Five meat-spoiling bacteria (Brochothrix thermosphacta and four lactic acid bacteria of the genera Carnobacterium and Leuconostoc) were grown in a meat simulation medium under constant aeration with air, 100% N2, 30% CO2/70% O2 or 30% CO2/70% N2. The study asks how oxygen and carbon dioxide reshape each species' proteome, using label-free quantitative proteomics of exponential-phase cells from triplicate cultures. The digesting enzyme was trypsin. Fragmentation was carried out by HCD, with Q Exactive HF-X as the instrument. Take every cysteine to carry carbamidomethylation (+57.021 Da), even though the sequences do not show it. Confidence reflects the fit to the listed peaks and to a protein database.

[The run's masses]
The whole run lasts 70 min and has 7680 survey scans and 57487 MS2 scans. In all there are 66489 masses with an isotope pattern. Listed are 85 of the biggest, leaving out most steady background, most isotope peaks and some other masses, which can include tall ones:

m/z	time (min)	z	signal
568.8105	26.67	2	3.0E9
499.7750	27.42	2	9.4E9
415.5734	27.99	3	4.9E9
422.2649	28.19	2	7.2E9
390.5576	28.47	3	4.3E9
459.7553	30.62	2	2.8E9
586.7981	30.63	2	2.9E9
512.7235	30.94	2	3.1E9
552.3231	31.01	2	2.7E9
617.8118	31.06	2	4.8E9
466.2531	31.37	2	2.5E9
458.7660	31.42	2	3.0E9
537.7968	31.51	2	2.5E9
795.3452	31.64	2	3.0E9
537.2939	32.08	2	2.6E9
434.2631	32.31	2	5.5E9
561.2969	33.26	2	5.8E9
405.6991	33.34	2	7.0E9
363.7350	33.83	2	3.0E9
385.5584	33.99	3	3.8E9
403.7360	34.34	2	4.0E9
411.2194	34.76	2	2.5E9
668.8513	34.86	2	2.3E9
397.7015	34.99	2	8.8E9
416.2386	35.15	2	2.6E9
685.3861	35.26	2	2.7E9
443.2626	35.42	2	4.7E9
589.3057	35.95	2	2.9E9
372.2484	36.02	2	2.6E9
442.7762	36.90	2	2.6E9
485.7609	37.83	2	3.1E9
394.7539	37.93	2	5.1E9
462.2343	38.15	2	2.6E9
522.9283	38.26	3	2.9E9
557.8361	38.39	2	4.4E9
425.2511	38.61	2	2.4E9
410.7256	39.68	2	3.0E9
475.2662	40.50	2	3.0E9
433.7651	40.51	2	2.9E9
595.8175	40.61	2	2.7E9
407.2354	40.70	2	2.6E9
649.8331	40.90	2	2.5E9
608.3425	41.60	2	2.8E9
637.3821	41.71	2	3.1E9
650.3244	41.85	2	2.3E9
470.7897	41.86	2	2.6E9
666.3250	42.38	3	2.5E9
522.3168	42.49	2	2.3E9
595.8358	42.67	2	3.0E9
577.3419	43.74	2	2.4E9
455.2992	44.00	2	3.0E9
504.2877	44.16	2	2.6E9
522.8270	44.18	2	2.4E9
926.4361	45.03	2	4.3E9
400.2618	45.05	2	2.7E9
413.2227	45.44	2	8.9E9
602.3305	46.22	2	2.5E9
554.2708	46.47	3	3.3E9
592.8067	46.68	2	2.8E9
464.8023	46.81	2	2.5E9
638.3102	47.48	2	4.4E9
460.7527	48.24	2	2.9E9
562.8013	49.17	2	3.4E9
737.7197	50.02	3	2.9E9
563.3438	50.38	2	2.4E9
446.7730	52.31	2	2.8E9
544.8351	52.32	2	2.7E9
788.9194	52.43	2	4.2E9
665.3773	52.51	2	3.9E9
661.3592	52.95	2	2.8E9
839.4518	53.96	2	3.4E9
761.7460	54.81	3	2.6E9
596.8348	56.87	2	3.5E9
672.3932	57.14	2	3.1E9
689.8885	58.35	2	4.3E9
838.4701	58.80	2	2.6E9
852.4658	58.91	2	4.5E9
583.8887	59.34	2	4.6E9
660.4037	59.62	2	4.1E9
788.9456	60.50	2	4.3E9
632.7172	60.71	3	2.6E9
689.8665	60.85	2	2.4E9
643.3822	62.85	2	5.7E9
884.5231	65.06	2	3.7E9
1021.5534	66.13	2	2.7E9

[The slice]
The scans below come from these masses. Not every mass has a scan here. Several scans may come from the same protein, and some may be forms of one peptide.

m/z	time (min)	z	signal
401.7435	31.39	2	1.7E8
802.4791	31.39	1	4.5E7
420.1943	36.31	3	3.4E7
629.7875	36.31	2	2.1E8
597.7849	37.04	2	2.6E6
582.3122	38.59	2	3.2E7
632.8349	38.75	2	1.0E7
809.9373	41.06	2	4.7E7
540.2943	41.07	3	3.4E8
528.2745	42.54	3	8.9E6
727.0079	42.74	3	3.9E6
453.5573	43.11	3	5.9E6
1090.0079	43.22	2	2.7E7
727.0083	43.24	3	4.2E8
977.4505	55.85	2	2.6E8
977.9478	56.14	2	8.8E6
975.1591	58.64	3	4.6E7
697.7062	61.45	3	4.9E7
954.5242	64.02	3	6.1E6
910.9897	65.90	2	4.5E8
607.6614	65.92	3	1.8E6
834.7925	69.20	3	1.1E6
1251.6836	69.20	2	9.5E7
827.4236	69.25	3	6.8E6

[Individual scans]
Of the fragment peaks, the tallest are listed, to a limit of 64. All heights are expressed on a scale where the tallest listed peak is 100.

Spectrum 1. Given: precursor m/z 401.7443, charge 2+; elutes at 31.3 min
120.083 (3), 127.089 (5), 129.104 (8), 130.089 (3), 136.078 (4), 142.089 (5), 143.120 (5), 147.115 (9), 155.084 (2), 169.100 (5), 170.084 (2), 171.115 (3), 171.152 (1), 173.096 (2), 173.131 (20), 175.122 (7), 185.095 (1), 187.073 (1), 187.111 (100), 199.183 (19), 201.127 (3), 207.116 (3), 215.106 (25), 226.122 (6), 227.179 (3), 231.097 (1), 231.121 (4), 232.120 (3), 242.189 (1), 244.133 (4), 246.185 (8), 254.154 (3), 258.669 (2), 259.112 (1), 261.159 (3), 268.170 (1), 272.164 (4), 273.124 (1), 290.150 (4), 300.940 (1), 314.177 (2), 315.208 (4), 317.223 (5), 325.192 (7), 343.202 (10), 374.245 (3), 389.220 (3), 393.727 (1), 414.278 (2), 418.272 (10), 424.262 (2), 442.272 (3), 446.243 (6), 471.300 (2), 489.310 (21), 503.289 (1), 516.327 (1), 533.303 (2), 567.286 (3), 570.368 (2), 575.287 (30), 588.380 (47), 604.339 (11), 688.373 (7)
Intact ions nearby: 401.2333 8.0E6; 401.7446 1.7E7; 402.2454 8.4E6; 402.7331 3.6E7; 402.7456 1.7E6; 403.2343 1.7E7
Annotated peaks: y1 (147.115), y2 (246.185), y3 (317.223), y4 (418.272), y5 (489.310), y6 (588.380), b2 (215.106), b3 (314.177), y1-H2O (129.104), y1-NH3 (130.089), y4-NH3++ (201.127), y5-H2O (471.300), y6-H2O (570.368), a2 (187.111), internal-VA-CO (143.120), internal-AT-H2O (155.084), internal-VA (171.115), internal-AT (173.096), internal-ATA-H2O (226.122), internal-ATA (244.133), internal-VAT-H2O (254.154), internal-VAT (272.164), internal-VATA (343.202)
Candidate: DVVATAVK, probability 99%
Source protein: 6-phosphogluconate dehydrogenase, decarboxylating (gndA, A0A1D2LDY5)

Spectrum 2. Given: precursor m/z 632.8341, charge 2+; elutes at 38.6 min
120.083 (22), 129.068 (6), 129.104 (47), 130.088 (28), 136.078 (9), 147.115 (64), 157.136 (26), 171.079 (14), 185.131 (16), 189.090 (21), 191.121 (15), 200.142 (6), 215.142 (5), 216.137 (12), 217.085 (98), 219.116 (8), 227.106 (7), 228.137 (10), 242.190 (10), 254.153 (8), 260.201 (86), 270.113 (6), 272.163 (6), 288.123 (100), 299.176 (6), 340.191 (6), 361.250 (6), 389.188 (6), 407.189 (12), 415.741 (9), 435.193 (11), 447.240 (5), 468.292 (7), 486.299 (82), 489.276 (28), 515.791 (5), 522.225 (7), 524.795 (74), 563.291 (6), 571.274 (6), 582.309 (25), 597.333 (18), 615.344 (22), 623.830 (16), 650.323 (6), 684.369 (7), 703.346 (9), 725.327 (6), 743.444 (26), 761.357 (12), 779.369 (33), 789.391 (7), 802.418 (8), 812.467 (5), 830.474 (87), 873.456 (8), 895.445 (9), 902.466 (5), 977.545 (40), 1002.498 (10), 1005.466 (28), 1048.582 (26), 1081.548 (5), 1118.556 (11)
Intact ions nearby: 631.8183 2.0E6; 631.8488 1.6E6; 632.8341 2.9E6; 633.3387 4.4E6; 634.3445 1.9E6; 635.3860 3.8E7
Annotated peaks: y1 (147.115), y2 (260.201), y4 (486.299), y5 (615.344), y6 (743.444), y7 (830.474), y7++ (415.741), y8 (977.545), y8++ (489.276), y9 (1048.582), y9++ (524.795), y10++ (582.309), b2 (217.085), b3 (288.123), b4 (435.193), b5 (522.225), b6 (650.323), b7 (779.369), b9 (1005.466), b10 (1118.556), y1-H2O (129.104), y1-NH3 (130.088), y2-H2O (242.190), y4-H2O (468.292), y5-H2O (597.333), y7-H2O (812.467), y9-H2O++ (515.791), b3-H2O (270.113), b7-H2O (761.357), a2 (189.090), p-H2O++ (623.830), internal-AF-CO (191.121), internal-SK (216.137), internal-AF (219.116), internal-EP (227.106), internal-PEL (340.191), Imm-F (120.083)
Candidate: TDAFSKEPELK, probability 99%
Source protein: 6-phosphogluconate dehydrogenase, decarboxylating (gndA, A0A1D2LDY5)

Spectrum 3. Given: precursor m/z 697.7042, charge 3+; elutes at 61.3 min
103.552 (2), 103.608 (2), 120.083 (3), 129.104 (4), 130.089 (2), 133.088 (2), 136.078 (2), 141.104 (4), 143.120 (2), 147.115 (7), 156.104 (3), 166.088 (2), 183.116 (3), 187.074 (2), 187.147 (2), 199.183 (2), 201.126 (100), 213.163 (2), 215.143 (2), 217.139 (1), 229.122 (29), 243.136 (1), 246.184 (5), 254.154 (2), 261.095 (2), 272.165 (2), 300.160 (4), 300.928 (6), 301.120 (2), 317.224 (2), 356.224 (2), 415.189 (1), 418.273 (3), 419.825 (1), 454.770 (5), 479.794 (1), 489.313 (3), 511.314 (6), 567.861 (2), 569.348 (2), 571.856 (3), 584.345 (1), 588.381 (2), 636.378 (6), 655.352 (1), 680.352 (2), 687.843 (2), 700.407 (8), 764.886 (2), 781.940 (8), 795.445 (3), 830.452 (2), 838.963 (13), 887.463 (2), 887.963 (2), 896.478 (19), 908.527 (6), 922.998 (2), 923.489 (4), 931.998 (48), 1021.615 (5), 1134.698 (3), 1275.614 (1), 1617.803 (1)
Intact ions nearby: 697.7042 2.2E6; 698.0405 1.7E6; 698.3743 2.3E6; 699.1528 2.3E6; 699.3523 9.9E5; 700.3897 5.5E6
Against scan 1, the neutral mass is about 1288.62 Da heavier. Recurring here: scan 1's y1, y2, y3, y4, y5 and y6.
Annotated peaks: y1 (147.115), y2 (246.184), y3 (317.224), y4 (418.273), y5 (489.313), y6 (588.381), y9++ (479.794), y11++ (571.856), y12++ (636.378), y13++ (700.407), y14++ (781.940), y15++ (838.963), y16++ (896.478), y17++ (931.998), b2 (229.122), b3 (300.160), b4 (415.189), y1-H2O (129.104), y1-NH3 (130.089), y15-NH3++ (830.452), y16-NH3++ (887.963), y17-H2O++ (922.998), y17-NH3++ (923.489), a2 (201.126), a3 (272.165), internal-AD (187.074), internal-ADN (301.120), Imm-Y (136.078)
Candidate: DIADNYQEALRDVVATAVK, probability 99%
Source protein: 6-phosphogluconate dehydrogenase, decarboxylating (gndA, A0A1D2LDY5)

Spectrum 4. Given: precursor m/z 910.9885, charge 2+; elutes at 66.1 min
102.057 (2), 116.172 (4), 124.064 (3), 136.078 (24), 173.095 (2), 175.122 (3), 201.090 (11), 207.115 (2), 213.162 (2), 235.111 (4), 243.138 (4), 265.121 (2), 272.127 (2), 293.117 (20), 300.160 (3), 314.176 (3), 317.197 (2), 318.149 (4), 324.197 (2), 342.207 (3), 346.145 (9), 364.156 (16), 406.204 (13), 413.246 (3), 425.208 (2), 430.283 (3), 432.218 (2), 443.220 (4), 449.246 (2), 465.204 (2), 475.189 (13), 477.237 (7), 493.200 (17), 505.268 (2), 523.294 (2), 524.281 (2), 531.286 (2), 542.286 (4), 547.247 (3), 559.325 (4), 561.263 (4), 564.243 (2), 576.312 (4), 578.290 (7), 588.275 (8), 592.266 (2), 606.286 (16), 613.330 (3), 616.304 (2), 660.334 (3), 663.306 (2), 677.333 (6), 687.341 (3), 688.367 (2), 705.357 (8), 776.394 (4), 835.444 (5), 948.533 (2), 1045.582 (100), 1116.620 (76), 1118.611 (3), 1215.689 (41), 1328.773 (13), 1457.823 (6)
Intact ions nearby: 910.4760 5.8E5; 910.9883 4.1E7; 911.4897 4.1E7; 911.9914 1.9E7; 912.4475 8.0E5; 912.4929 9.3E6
Annotated peaks: y1 (175.122), y3 (317.197), y4 (430.283), y5 (559.325), y6 (688.367), y7 (835.444), y8 (948.533), y9 (1045.582), y9++ (523.294), y10 (1116.620), y11 (1215.689), y12 (1328.773), y13 (1457.823), b2 (201.090), b3 (364.156), b4 (493.200), b5 (606.286), b6 (705.357), b7 (776.394), b3-H2O (346.145), b4-H2O (475.189), b5-H2O (588.275), b6-H2O (687.341), a1 (102.057), a2 (173.095), a4 (465.204), a5 (578.290), internal-AY-CO (207.115), internal-LV (213.162), internal-AY (235.111), internal-EL (243.138), internal-YE-CO (265.121), internal-YE (293.117), internal-EIA (314.176), internal-ELV-H2O (324.197), internal-ELV (342.207), internal-YEL (406.204), internal-ELVA (413.246), internal-EEIA (443.220), internal-PIFEE (616.304), Imm-Y (136.078)
Candidate: EAYELVAPIFEEIAAR, probability 99%
Source protein: 6-phosphogluconate dehydrogenase, decarboxylating (gndA, A0A1D2LDY5)

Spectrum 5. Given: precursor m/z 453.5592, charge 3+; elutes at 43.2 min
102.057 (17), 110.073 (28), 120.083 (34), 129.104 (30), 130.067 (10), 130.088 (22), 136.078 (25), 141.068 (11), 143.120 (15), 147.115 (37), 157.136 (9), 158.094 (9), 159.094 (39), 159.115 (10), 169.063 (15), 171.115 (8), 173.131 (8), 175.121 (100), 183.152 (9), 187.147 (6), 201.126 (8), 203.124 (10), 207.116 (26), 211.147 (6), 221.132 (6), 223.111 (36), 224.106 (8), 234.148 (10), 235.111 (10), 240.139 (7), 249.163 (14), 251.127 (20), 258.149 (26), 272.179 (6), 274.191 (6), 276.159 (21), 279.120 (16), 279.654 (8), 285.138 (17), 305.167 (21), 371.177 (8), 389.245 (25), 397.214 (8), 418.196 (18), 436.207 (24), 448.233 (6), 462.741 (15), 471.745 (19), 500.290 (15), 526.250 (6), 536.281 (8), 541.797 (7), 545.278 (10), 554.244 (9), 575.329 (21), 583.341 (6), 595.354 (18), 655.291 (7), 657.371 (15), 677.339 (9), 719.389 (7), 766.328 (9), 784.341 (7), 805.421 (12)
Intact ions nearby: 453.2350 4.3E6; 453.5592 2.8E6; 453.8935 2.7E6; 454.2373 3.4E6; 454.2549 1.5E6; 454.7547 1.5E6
Annotated peaks: y1 (147.115), y2 (276.159), y3 (389.245), y4 (575.329), y6 (805.421), y7++ (471.745), y8++ (545.278), b2 (169.063), b5 (554.244), b6 (655.291), b7 (784.341), y1-H2O (129.104), y1-NH3 (130.088), y2-H2O (258.149), y4-NH3++ (279.654), y7-H2O++ (462.741), b7-H2O (766.328), a2 (141.068), a5 (526.250), Imm-E (102.057), Imm-H (110.073), Imm-F (120.083), Imm-W (159.094)
Candidate: [-18.0106]-EGTFHTEWLEK, probability 70%; or other, probability 30%
Source protein: 6-phosphogluconate dehydrogenase, decarboxylating (gndA, A0A1D2LDY5), if the peptide is right

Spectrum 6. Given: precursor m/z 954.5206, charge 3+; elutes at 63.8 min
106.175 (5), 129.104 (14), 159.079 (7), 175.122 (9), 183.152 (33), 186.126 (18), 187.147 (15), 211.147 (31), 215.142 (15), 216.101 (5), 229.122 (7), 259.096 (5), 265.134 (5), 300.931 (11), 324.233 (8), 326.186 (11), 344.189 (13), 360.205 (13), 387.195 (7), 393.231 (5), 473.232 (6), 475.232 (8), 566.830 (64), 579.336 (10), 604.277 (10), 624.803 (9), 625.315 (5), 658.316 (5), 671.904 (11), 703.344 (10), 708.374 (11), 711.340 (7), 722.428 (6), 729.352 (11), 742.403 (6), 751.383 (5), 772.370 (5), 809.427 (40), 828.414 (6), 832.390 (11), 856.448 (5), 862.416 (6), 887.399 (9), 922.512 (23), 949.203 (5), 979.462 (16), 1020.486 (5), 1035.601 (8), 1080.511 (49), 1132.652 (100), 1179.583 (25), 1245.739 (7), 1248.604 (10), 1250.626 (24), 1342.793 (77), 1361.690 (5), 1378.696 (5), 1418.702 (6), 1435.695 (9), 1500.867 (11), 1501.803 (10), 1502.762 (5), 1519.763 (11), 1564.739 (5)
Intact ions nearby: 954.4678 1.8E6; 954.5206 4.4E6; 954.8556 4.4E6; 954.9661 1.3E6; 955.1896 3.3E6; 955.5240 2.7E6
Annotated peaks: y1 (175.122), y3 (393.231), y5 (579.336), y6 (708.374), y7 (809.427), y8 (922.512), y9 (1035.601), y10 (1132.652), y10++ (566.830), y11 (1245.739), y12 (1342.793), y12++ (671.904), y13++ (722.428), y14 (1500.867), b2 (159.079), b3 (216.101), b8 (862.416), b9++ (475.232), b10 (1020.486), b12 (1248.604), b12++ (624.803), b13 (1361.690), b14 (1418.702), b15 (1519.763), b4-H2O (326.186), b15-H2O++ (751.383), b17-H2O++ (856.448), internal-PL-CO (183.152), internal-GK (186.126), internal-IT-CO (187.147), internal-PL (211.147), internal-IT (215.142), internal-LD (229.122), internal-LPL (324.233), internal-ITE (344.189), internal-SALD (387.195)
Candidate: GTGKW[+15.9949]TSQSALDLGTPLPLITESVFAR, probability 70%; or other, probability 30%
Source protein: 6-phosphogluconate dehydrogenase, decarboxylating (gndA, A0A1D2LDY5), if the peptide is right

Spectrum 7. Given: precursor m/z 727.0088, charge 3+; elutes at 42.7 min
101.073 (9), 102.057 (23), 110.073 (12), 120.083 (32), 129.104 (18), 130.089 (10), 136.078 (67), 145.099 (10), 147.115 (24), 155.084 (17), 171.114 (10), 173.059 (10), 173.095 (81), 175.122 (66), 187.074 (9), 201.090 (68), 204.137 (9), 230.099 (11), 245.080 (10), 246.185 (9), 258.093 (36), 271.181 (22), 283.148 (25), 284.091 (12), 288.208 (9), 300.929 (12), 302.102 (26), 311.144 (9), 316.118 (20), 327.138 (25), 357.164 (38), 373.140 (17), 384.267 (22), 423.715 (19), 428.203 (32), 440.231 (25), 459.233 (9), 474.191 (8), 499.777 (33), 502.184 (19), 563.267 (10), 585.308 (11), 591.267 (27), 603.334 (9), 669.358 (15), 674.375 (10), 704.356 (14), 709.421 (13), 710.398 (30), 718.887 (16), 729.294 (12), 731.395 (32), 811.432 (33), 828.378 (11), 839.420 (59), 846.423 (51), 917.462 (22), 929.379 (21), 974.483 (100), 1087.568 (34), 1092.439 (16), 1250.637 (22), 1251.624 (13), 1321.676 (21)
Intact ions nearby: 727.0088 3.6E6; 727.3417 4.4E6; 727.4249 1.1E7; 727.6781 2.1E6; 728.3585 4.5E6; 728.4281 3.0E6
Annotated peaks: y1 (147.115), y2 (246.185), y5 (603.334), y6 (674.375), y7 (731.395), y8 (846.423), y8++ (423.715), y9 (917.462), y9++ (459.233), y10 (974.483), y11 (1087.568), y12 (1250.637), y13 (1321.676), y16++ (839.420), b2 (201.090), b3 (316.118), b4 (373.140), b5 (502.184), b9 (929.379), b10 (1092.439), y1-H2O (129.104), y1-NH3 (130.089), a2 (173.095), a5 (474.191), internal-VA (171.114), internal-DG (173.059), internal-GE (187.074), internal-PC-CO (230.099), internal-ED (245.080), internal-PC (258.093), internal-EDG-H2O (284.091), internal-EDG (302.102), internal-PCV (357.164), internal-PCVA (428.203), internal-PCVAY (591.267), internal-PCVAYI (704.356), Imm-E (102.057), Imm-H (110.073), Imm-Y (136.078)
Candidate: AEDGEPCVAYIGADGAGHYVK, probability 99%
Source protein: 6-phosphogluconate dehydrogenase, decarboxylating (gndA, A0A1D2LDY5)

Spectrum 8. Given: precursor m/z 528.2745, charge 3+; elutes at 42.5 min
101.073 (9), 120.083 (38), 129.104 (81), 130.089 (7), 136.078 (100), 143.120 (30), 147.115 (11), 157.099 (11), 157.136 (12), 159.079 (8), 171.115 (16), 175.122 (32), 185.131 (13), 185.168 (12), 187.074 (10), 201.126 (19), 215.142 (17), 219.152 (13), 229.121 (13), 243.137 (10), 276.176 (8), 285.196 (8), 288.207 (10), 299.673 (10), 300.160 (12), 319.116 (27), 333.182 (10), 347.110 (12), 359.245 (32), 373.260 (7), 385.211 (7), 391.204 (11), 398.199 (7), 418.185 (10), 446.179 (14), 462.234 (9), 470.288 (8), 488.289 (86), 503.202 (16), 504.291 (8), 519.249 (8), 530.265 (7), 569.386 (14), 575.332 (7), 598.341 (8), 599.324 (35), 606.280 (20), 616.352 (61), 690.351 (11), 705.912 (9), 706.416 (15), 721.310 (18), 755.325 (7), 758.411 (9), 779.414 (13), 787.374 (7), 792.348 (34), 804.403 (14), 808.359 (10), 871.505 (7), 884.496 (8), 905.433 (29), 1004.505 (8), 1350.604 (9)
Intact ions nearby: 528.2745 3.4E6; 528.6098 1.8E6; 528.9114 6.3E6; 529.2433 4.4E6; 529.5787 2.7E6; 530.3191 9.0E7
Annotated peaks: y1 (175.122), y2 (288.207), y3 (359.245), y4 (488.289), y5 (616.352), y6 (779.414), b2 (276.176), b3 (391.204), b4 (504.291), b5 (575.332), b6 (690.351), b7 (804.403), y5-H2O (598.341), y5-NH3 (599.324), y5-H2O++ (299.673), b7-NH3 (787.374), internal-IA-CO (157.136), internal-AD-CO (159.079), internal-IA (185.131), internal-AD (187.074), internal-DI-CO (201.126), internal-DI (229.121), internal-DIA (300.160), Imm-Q (101.073), Imm-F (120.083), Imm-Y (136.078)
Candidate: FKDIADNYQEALR, probability 99%
Source protein: 6-phosphogluconate dehydrogenase, decarboxylating (gndA, A0A1D2LDY5)

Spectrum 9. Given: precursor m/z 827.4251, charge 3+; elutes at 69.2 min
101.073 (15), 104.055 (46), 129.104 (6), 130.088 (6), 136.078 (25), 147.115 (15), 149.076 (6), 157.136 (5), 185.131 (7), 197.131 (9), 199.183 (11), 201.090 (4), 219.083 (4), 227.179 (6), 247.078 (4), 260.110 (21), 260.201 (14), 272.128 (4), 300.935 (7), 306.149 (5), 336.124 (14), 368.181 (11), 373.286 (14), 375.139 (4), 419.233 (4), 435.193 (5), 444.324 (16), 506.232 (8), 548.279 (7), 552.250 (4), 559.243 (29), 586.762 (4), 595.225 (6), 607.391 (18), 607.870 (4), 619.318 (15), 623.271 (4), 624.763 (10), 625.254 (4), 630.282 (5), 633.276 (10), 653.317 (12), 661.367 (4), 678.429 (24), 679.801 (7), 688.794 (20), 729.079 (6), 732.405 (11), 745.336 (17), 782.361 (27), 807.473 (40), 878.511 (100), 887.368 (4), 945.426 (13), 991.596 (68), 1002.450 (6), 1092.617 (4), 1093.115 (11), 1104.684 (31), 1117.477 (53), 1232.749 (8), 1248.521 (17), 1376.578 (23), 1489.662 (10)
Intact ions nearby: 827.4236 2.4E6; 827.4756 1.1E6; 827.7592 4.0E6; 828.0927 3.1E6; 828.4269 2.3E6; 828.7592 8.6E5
Annotated peaks: y1 (147.115), y2 (260.201), y3 (373.286), y4 (444.324), y5 (607.391), y6 (678.429), y7 (807.473), y8 (878.511), y9 (991.596), y10 (1104.684), y11 (1232.749), b3 (368.181), b6 (653.317), b7 (782.361), b8 (945.426), b9 (1002.450), b10 (1117.477), b10++ (559.243), b11 (1248.521), b11++ (624.763), b12 (1376.578), b12++ (688.794), b13 (1489.662), b13++ (745.336), y1-H2O (129.104), y1-NH3 (130.088), y11-H2O++ (607.870), internal-IA-CO (157.136), internal-IA (185.131), internal-LI-CO (199.183), internal-AE (201.090), internal-DM-CO (219.083), internal-LI (227.179), internal-DM (247.078), internal-MQ (260.110), internal-AEA (272.128), internal-AYA (306.149), internal-YGD (336.124), internal-DMQ (375.139), internal-AYAL (419.233), internal-AEAY (435.193), Imm-Q (101.073), Imm-M (104.055), Imm-Y (136.078)
Candidate: MVHN[+0.9840]GIEYGDMQLIAEAYALLK, probability 95%
Source protein: 6-phosphogluconate dehydrogenase, decarboxylating (gndA, A0A1D2LDY5)

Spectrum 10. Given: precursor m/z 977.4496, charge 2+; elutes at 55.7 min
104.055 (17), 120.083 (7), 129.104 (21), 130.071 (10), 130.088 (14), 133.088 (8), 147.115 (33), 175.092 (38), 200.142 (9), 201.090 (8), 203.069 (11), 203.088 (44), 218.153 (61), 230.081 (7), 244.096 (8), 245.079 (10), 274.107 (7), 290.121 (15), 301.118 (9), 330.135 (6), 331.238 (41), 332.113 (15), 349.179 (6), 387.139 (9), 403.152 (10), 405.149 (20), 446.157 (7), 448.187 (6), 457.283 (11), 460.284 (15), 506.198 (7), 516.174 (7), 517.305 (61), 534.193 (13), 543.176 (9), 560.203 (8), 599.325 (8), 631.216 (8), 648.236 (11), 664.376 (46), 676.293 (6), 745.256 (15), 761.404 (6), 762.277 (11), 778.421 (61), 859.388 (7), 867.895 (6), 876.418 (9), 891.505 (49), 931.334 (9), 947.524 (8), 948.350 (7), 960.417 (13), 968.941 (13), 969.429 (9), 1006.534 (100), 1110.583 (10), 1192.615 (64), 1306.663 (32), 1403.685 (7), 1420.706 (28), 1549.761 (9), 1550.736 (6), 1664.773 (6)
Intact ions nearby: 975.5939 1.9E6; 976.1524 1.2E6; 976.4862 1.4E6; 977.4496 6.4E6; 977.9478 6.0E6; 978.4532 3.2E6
Annotated peaks: y1 (147.115), y2 (218.153), y3 (331.238), y4 (460.284), y5 (517.305), y6 (664.376), y7 (778.421), y8 (891.505), y9 (1006.534), y10 (1192.615), y11 (1306.663), y12 (1420.706), y13 (1549.761), y14 (1664.773), b2 (203.088), b3 (290.121), b4 (405.149), b5 (534.193), b6 (648.236), b7 (762.277), y1-H2O (129.104), y1-NH3 (130.088), y2-H2O (200.142), y12-NH3 (1403.685), y15-NH3++ (867.895), b4-H2O (387.139), b6-NH3 (631.216), b7-NH3 (745.256), b8-NH3 (931.334), a2 (175.092), a5 (506.198), p-NH3++ (968.941), internal-SD (203.069), internal-EN (244.096), internal-DE (245.079), internal-ASD (274.107), internal-SDE (332.113), internal-ASDE (403.152), internal-SDEN (446.157), internal-NFGE (448.187), Imm-M (104.055), Imm-F (120.083)
Candidate: MASDENNWDLNFGEIAK, probability 99%
Source protein: 6-phosphogluconate dehydrogenase, decarboxylating (gndA, A0A1D2LDY5)
Likely co-fragmented peptide: AEEASEDLYASIDLVSDK, charge 2, m/z 977.97; its peaks: b2 (201.090), b3 (330.135), y3 (349.179), y9 (947.524), y10 (1110.583)

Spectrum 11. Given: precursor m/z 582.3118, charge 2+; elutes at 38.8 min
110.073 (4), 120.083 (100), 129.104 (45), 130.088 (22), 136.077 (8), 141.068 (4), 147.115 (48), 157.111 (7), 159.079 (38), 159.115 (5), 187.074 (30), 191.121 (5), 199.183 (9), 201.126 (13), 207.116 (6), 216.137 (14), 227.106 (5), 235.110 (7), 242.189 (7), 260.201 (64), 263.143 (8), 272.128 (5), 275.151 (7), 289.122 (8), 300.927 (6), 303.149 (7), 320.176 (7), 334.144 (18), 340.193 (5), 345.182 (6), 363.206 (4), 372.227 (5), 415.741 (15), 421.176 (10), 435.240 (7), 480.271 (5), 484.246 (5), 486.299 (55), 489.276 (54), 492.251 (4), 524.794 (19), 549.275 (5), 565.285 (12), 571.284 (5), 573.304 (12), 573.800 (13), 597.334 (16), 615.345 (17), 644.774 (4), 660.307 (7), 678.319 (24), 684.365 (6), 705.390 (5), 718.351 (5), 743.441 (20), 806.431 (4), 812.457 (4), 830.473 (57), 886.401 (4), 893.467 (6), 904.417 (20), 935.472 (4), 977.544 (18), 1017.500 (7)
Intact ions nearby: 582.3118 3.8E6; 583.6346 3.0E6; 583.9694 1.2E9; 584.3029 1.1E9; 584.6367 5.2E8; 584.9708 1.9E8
Against scan 2, this peptide measures about 101.04 Da lighter. Shared peaks include scan 2's y4, y5, y6, y7, y7++, y8, y8++ and y9++. Shifted by that mass: scan 2's b3 to 187.074 (b2 here), b4 to 334.144 (b3 here), b5 to 421.176 (b4 here), b6 to 549.275 (b5 here), b7 to 678.319 (b6 here).
Annotated peaks: y1 (147.115), y2 (260.201), y4 (486.299), y5 (615.345), y6 (743.441), y6++ (372.227), y7 (830.473), y7++ (415.741), y8 (977.544), y8++ (489.276), y9++ (524.794), b2 (187.074), b3 (334.144), b4 (421.176), b5 (549.275), b6 (678.319), b8 (904.417), b9 (1017.500), y1-H2O (129.104), y1-NH3 (130.088), y2-H2O (242.189), y5-H2O (597.334), y7-H2O (812.457), y8-H2O++ (480.271), b6-H2O (660.307), b8-H2O (886.401), a2 (159.079), p-H2O++ (573.304), p-NH3++ (573.800), internal-FS-CO (207.116), internal-SK (216.137), internal-EP (227.106), internal-FS (235.110), internal-PEL (340.193), internal-SKE (345.182), internal-FSK (363.206), internal-KEPE (484.246), internal-FSKE (492.251), Imm-F (120.083)
Candidate: DAFSKEPELK, probability 99%
Source protein: 6-phosphogluconate dehydrogenase, decarboxylating (gndA, A0A1D2LDY5)

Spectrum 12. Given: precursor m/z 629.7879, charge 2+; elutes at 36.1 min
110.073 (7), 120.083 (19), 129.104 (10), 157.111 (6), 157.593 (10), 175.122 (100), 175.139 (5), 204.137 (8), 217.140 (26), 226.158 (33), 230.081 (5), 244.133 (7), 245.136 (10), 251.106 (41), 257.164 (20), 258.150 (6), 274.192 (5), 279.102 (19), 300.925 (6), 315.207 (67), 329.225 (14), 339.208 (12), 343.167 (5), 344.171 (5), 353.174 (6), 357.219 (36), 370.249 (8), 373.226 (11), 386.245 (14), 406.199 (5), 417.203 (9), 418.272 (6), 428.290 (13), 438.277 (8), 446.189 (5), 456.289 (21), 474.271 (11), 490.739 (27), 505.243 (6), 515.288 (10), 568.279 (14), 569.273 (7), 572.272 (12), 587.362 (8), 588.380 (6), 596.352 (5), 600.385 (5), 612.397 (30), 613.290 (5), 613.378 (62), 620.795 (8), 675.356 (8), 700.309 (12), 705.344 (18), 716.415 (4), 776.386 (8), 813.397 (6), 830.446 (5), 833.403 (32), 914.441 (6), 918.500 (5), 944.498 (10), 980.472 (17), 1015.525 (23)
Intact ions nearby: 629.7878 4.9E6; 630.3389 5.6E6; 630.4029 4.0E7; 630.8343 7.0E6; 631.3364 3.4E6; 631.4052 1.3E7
Annotated peaks: y1 (175.122), y4 (568.279), y5 (705.344), y5++ (353.174), y6 (776.386), y7 (833.403), y7++ (417.203), y8 (980.472), y8++ (490.739), y9++ (572.272), b2 (279.102), y1-H2O (157.111), y5-H2O++ (344.171), a2 (251.106), Imm-H (110.073), Imm-F (120.083)
Candidate: DYFGAHTYER, probability 99%
Source protein: 6-phosphogluconate dehydrogenase, decarboxylating (gndA, A0A1D2LDY5)

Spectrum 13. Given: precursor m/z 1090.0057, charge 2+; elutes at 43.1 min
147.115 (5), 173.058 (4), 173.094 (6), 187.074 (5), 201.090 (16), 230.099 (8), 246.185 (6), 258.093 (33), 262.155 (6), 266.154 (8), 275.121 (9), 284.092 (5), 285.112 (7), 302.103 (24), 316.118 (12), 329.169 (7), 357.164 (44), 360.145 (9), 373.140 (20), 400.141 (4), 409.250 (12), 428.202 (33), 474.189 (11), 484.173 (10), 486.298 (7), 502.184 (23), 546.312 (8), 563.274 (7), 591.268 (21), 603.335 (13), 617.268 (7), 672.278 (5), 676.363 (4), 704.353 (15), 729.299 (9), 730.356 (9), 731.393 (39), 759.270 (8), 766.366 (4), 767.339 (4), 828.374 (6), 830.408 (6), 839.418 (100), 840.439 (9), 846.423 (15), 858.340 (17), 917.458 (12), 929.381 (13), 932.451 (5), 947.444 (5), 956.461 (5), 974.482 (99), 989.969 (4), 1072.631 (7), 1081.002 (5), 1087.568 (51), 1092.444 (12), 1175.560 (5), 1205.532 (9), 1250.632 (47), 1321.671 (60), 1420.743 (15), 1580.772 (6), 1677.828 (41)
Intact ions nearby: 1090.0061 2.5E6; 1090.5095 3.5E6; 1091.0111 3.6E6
The same neutral mass as scan 7, at another charge and at about the same time. Recurring here: that scan's y7, y8, y9, y10, y11, y12, y13 and y16++.
Annotated peaks: y1 (147.115), y2 (246.185), y3 (409.250), y4 (546.312), y5 (603.335), y7 (731.393), y8 (846.423), y9 (917.458), y10 (974.482), y11 (1087.568), y12 (1250.632), y13 (1321.671), y14 (1420.743), y15 (1580.772), y16 (1677.828), y16++ (839.418), y18++ (932.451), y19++ (989.969), b2 (201.090), b3 (316.118), b4 (373.140), b5 (502.184), b7 (759.270), b8 (858.340), b9 (929.381), b10 (1092.444), b11 (1205.532), y16-H2O++ (830.408), b5-H2O (484.173), a2 (173.094), a5 (474.189), p-H2O++ (1081.002), internal-DG (173.058), internal-GE (187.074), internal-PC-CO (230.099), internal-PC (258.093), internal-EDG-H2O (284.092), internal-EDG (302.103), internal-PCV (357.164), internal-PCVA (428.202), internal-PCVAY (591.268), internal-PCVAYI (704.353)
Candidate: AEDGEPCVAYIGADGAGHYVK, probability 99%
Source protein: 6-phosphogluconate dehydrogenase, decarboxylating (gndA, A0A1D2LDY5)

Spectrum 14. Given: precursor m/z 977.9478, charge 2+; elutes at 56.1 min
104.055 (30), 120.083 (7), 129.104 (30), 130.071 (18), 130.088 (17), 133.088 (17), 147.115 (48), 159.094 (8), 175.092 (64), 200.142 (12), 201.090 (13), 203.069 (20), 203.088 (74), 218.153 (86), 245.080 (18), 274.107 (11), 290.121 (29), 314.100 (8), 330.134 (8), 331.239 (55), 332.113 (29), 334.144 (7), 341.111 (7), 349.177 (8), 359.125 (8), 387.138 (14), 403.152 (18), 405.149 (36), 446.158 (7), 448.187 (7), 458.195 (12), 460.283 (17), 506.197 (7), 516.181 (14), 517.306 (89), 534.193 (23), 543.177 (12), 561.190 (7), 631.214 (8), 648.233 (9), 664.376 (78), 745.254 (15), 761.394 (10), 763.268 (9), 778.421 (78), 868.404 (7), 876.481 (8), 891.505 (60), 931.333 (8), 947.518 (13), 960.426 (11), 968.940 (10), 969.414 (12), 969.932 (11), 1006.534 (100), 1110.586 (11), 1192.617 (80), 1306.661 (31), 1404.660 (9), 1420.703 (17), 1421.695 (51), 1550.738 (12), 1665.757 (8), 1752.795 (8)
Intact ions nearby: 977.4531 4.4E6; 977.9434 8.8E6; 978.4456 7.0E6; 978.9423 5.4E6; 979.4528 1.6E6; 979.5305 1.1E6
Compared with scan 10, the neutral mass is about 1.00 Da heavier. Shared peaks include scan 10's y4, y5, y6, y7, y8, y9, y10 and y11. Shifted by that mass: that scan's b7 to 763.268, y12 to 1421.695, y13 to 1550.738, y14 to 1665.757.
Annotated peaks: y1 (147.115), y2 (218.153), y3 (331.239), y4 (460.283), y5 (517.306), y6 (664.376), y7 (778.421), y8 (891.505), y9 (1006.534), y10 (1192.617), y11 (1306.661), y12 (1421.695), y13 (1550.738), y14 (1665.757), y15 (1752.795), b2 (203.088), b3 (290.121), b4 (405.149), b5 (534.193), b7 (763.268), y1-H2O (129.104), y1-NH3 (130.088), y2-H2O (200.142), y7-NH3 (761.394), y12-NH3 (1404.660), b4-H2O (387.138), b5-H2O (516.181), b6-H2O (631.214), b7-H2O (745.254), b8-H2O (931.333), a2 (175.092), a5 (506.197), p-H2O++ (968.940), internal-SD (203.069), internal-DE (245.080), internal-ASD (274.107), internal-SDE-H2O (314.100), internal-SDE (332.113), internal-FGE (334.144), internal-EN[+0.9840]N (359.125), internal-ASDE (403.152), internal-NFGE (448.187), Imm-M (104.055), Imm-F (120.083), Imm-W (159.094)
Candidate: MASDEN[+0.9840]NWDLNFGEIAK, probability 75%; or MASDENN[+0.9840]WDLNFGEIAK, probability 20%
Same sequence; the site is what is uncertain.
Source protein: 6-phosphogluconate dehydrogenase, decarboxylating (gndA, A0A1D2LDY5)

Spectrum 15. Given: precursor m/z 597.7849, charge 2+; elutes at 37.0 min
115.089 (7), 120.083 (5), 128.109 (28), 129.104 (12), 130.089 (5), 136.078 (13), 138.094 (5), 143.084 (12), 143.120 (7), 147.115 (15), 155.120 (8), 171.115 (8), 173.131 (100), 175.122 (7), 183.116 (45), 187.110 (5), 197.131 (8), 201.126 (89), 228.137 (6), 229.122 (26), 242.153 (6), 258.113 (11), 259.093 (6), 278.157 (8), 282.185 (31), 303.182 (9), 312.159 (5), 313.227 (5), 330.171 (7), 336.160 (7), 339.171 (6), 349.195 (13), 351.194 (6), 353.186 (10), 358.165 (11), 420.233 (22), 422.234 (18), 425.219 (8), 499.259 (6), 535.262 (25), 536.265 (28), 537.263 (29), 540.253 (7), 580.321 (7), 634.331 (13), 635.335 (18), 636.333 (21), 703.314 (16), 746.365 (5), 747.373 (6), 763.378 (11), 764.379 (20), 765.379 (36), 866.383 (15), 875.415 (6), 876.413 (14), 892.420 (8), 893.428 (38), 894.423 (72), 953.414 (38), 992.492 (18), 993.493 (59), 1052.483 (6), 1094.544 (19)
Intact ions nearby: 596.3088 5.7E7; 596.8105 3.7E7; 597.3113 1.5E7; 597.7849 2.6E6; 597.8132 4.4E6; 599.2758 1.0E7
Annotated peaks: y1 (175.122), y3 (425.219), y4 (540.253), y5 (703.314), y6 (866.383), y7 (953.414), y8 (1052.483), b2 (143.084), b3 (242.153), a2 (115.089), Imm-Y (136.078)
Candidate: AAVSYYDSYR, probability 90%
Source protein: 6-phosphogluconate dehydrogenase, decarboxylating (gndA, A0A1D2LDY5)

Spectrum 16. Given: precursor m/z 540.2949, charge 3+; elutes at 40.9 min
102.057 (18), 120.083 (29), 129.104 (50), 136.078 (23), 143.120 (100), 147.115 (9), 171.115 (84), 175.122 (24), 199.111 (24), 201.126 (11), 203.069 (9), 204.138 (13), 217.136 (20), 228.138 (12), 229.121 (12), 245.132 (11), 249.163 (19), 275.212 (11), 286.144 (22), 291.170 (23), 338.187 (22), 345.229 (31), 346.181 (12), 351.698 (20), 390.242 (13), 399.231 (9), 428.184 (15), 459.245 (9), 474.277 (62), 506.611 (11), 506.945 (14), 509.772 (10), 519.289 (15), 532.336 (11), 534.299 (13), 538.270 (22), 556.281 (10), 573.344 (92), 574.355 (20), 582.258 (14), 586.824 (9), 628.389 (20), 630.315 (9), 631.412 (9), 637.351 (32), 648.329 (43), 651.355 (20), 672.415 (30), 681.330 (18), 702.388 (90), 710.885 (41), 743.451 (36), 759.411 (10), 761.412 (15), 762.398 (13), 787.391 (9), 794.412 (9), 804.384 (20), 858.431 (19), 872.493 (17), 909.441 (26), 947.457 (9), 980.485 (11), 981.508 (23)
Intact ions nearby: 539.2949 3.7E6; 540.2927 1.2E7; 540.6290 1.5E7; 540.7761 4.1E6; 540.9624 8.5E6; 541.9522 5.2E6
Annotated peaks: y1 (175.122), y3 (345.229), y4 (474.277), y5 (573.344), y6 (672.415), y7 (743.451), y8 (872.493), y11++ (586.824), y12++ (637.351), y13++ (710.885), y14++ (759.411), y14+++ (506.611), b2 (199.111), b3 (346.181), b9 (947.457), a2 (171.115), internal-EAVV (399.231), Imm-E (102.057), Imm-F (120.083), y14+++ iso1 (506.945)
Candidate: TPFTGDKEAVVEAVR, probability 99%
Source protein: 6-phosphogluconate dehydrogenase, decarboxylating (gndA, A0A1D2LDY5)
Likely co-fragmented peptide: IKADTEEAIEEVSGK, charge 3, m/z 540.29; its peaks: y1 (147.115), y2 (204.138), y3 (291.170), y4 (390.242), y5 (519.289), y6 (648.329), y7 (761.412), b7 (787.391), b8 (858.431)

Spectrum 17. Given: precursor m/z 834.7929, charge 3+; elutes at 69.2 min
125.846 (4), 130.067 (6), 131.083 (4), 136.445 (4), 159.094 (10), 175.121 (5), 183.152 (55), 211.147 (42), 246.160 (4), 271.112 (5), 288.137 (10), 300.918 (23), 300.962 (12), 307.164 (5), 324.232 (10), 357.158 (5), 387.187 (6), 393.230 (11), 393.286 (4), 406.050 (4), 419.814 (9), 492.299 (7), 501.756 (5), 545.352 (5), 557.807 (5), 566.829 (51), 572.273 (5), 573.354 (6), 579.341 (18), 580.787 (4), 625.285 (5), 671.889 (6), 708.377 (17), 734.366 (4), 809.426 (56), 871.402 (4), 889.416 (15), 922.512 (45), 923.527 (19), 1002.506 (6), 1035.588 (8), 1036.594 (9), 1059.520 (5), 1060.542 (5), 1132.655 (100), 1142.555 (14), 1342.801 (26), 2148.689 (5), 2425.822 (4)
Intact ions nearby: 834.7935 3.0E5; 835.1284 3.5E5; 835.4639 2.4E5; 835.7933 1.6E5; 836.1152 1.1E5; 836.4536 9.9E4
Annotated peaks: y1 (175.121), y2 (246.160), y3 (393.230), y4 (492.299), y6 (708.377), y7 (809.426), y8 (922.512), y9 (1035.588), y10 (1132.655), y10++ (566.829), y12 (1342.801), b2 (288.137), b8 (889.416), b9 (1002.506), b10 (1059.520), b3-H2O (357.158), b8-H2O (871.402), b11-H2O (1142.555), internal-PL-CO (183.152), internal-PL (211.147), internal-LPL (324.232), Imm-W (159.094), y9 iso1 (1036.594)
Candidate: WTSQSALDLGTPLPLITESVFAR, probability 99%
Source protein: 6-phosphogluconate dehydrogenase, decarboxylating (gndA, A0A1D2LDY5)

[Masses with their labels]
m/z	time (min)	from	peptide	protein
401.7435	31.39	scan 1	DVVATAVK	gndA
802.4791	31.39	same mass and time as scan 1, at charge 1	DVVATAVK	gndA
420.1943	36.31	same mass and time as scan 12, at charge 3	DYFGAHTYER	gndA
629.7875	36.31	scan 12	DYFGAHTYER	gndA
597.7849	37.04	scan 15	AAVSYYDSYR	gndA
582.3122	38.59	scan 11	DAFSKEPELK	gndA
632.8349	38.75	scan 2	TDAFSKEPELK	gndA
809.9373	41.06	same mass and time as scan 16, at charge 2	TPFTGDKEAVVEAVR	gndA
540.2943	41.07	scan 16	TPFTGDKEAVVEAVR	gndA
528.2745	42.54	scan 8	FKDIADNYQEALR	gndA
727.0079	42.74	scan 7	AEDGEPCVAYIGADGAGHYVK	gndA
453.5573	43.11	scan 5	[-18.0106]-EGTFHTEWLEK (uncertain)	gndA, if the peptide is right
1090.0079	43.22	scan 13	AEDGEPCVAYIGADGAGHYVK	gndA
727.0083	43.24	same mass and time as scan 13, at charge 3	AEDGEPCVAYIGADGAGHYVK	gndA
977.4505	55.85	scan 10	MASDENNWDLNFGEIAK	gndA
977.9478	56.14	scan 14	MASDEN[+0.9840]NWDLNFGEIAK (site uncertain)	gndA
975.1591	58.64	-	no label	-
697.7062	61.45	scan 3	DIADNYQEALRDVVATAVK	gndA
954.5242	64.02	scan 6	GTGKW[+15.9949]TSQSALDLGTPLPLITESVFAR (uncertain)	gndA, if the peptide is right
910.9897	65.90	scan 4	EAYELVAPIFEEIAAR	gndA
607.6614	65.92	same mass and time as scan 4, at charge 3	EAYELVAPIFEEIAAR	gndA
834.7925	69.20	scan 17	WTSQSALDLGTPLPLITESVFAR	gndA
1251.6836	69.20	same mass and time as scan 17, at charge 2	WTSQSALDLGTPLPLITESVFAR	gndA
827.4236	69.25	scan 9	MVHN[+0.9840]GIEYGDMQLIAEAYALLK	gndA

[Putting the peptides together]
- Scans 1, 2, 3, 4, 7, 8, 9, 10, 11, 12, 13, 14, 15, 16 and 17: 13 peptides of 6-phosphogluconate dehydrogenase, decarboxylating (gndA, A0A1D2LDY5). These scans cover residues 147-205, 266-288, 310-324, 344-360, 377-387, 395-415, 425-434 and 448-457 of its 471 residues. Scans 5 and 6 may belong here too.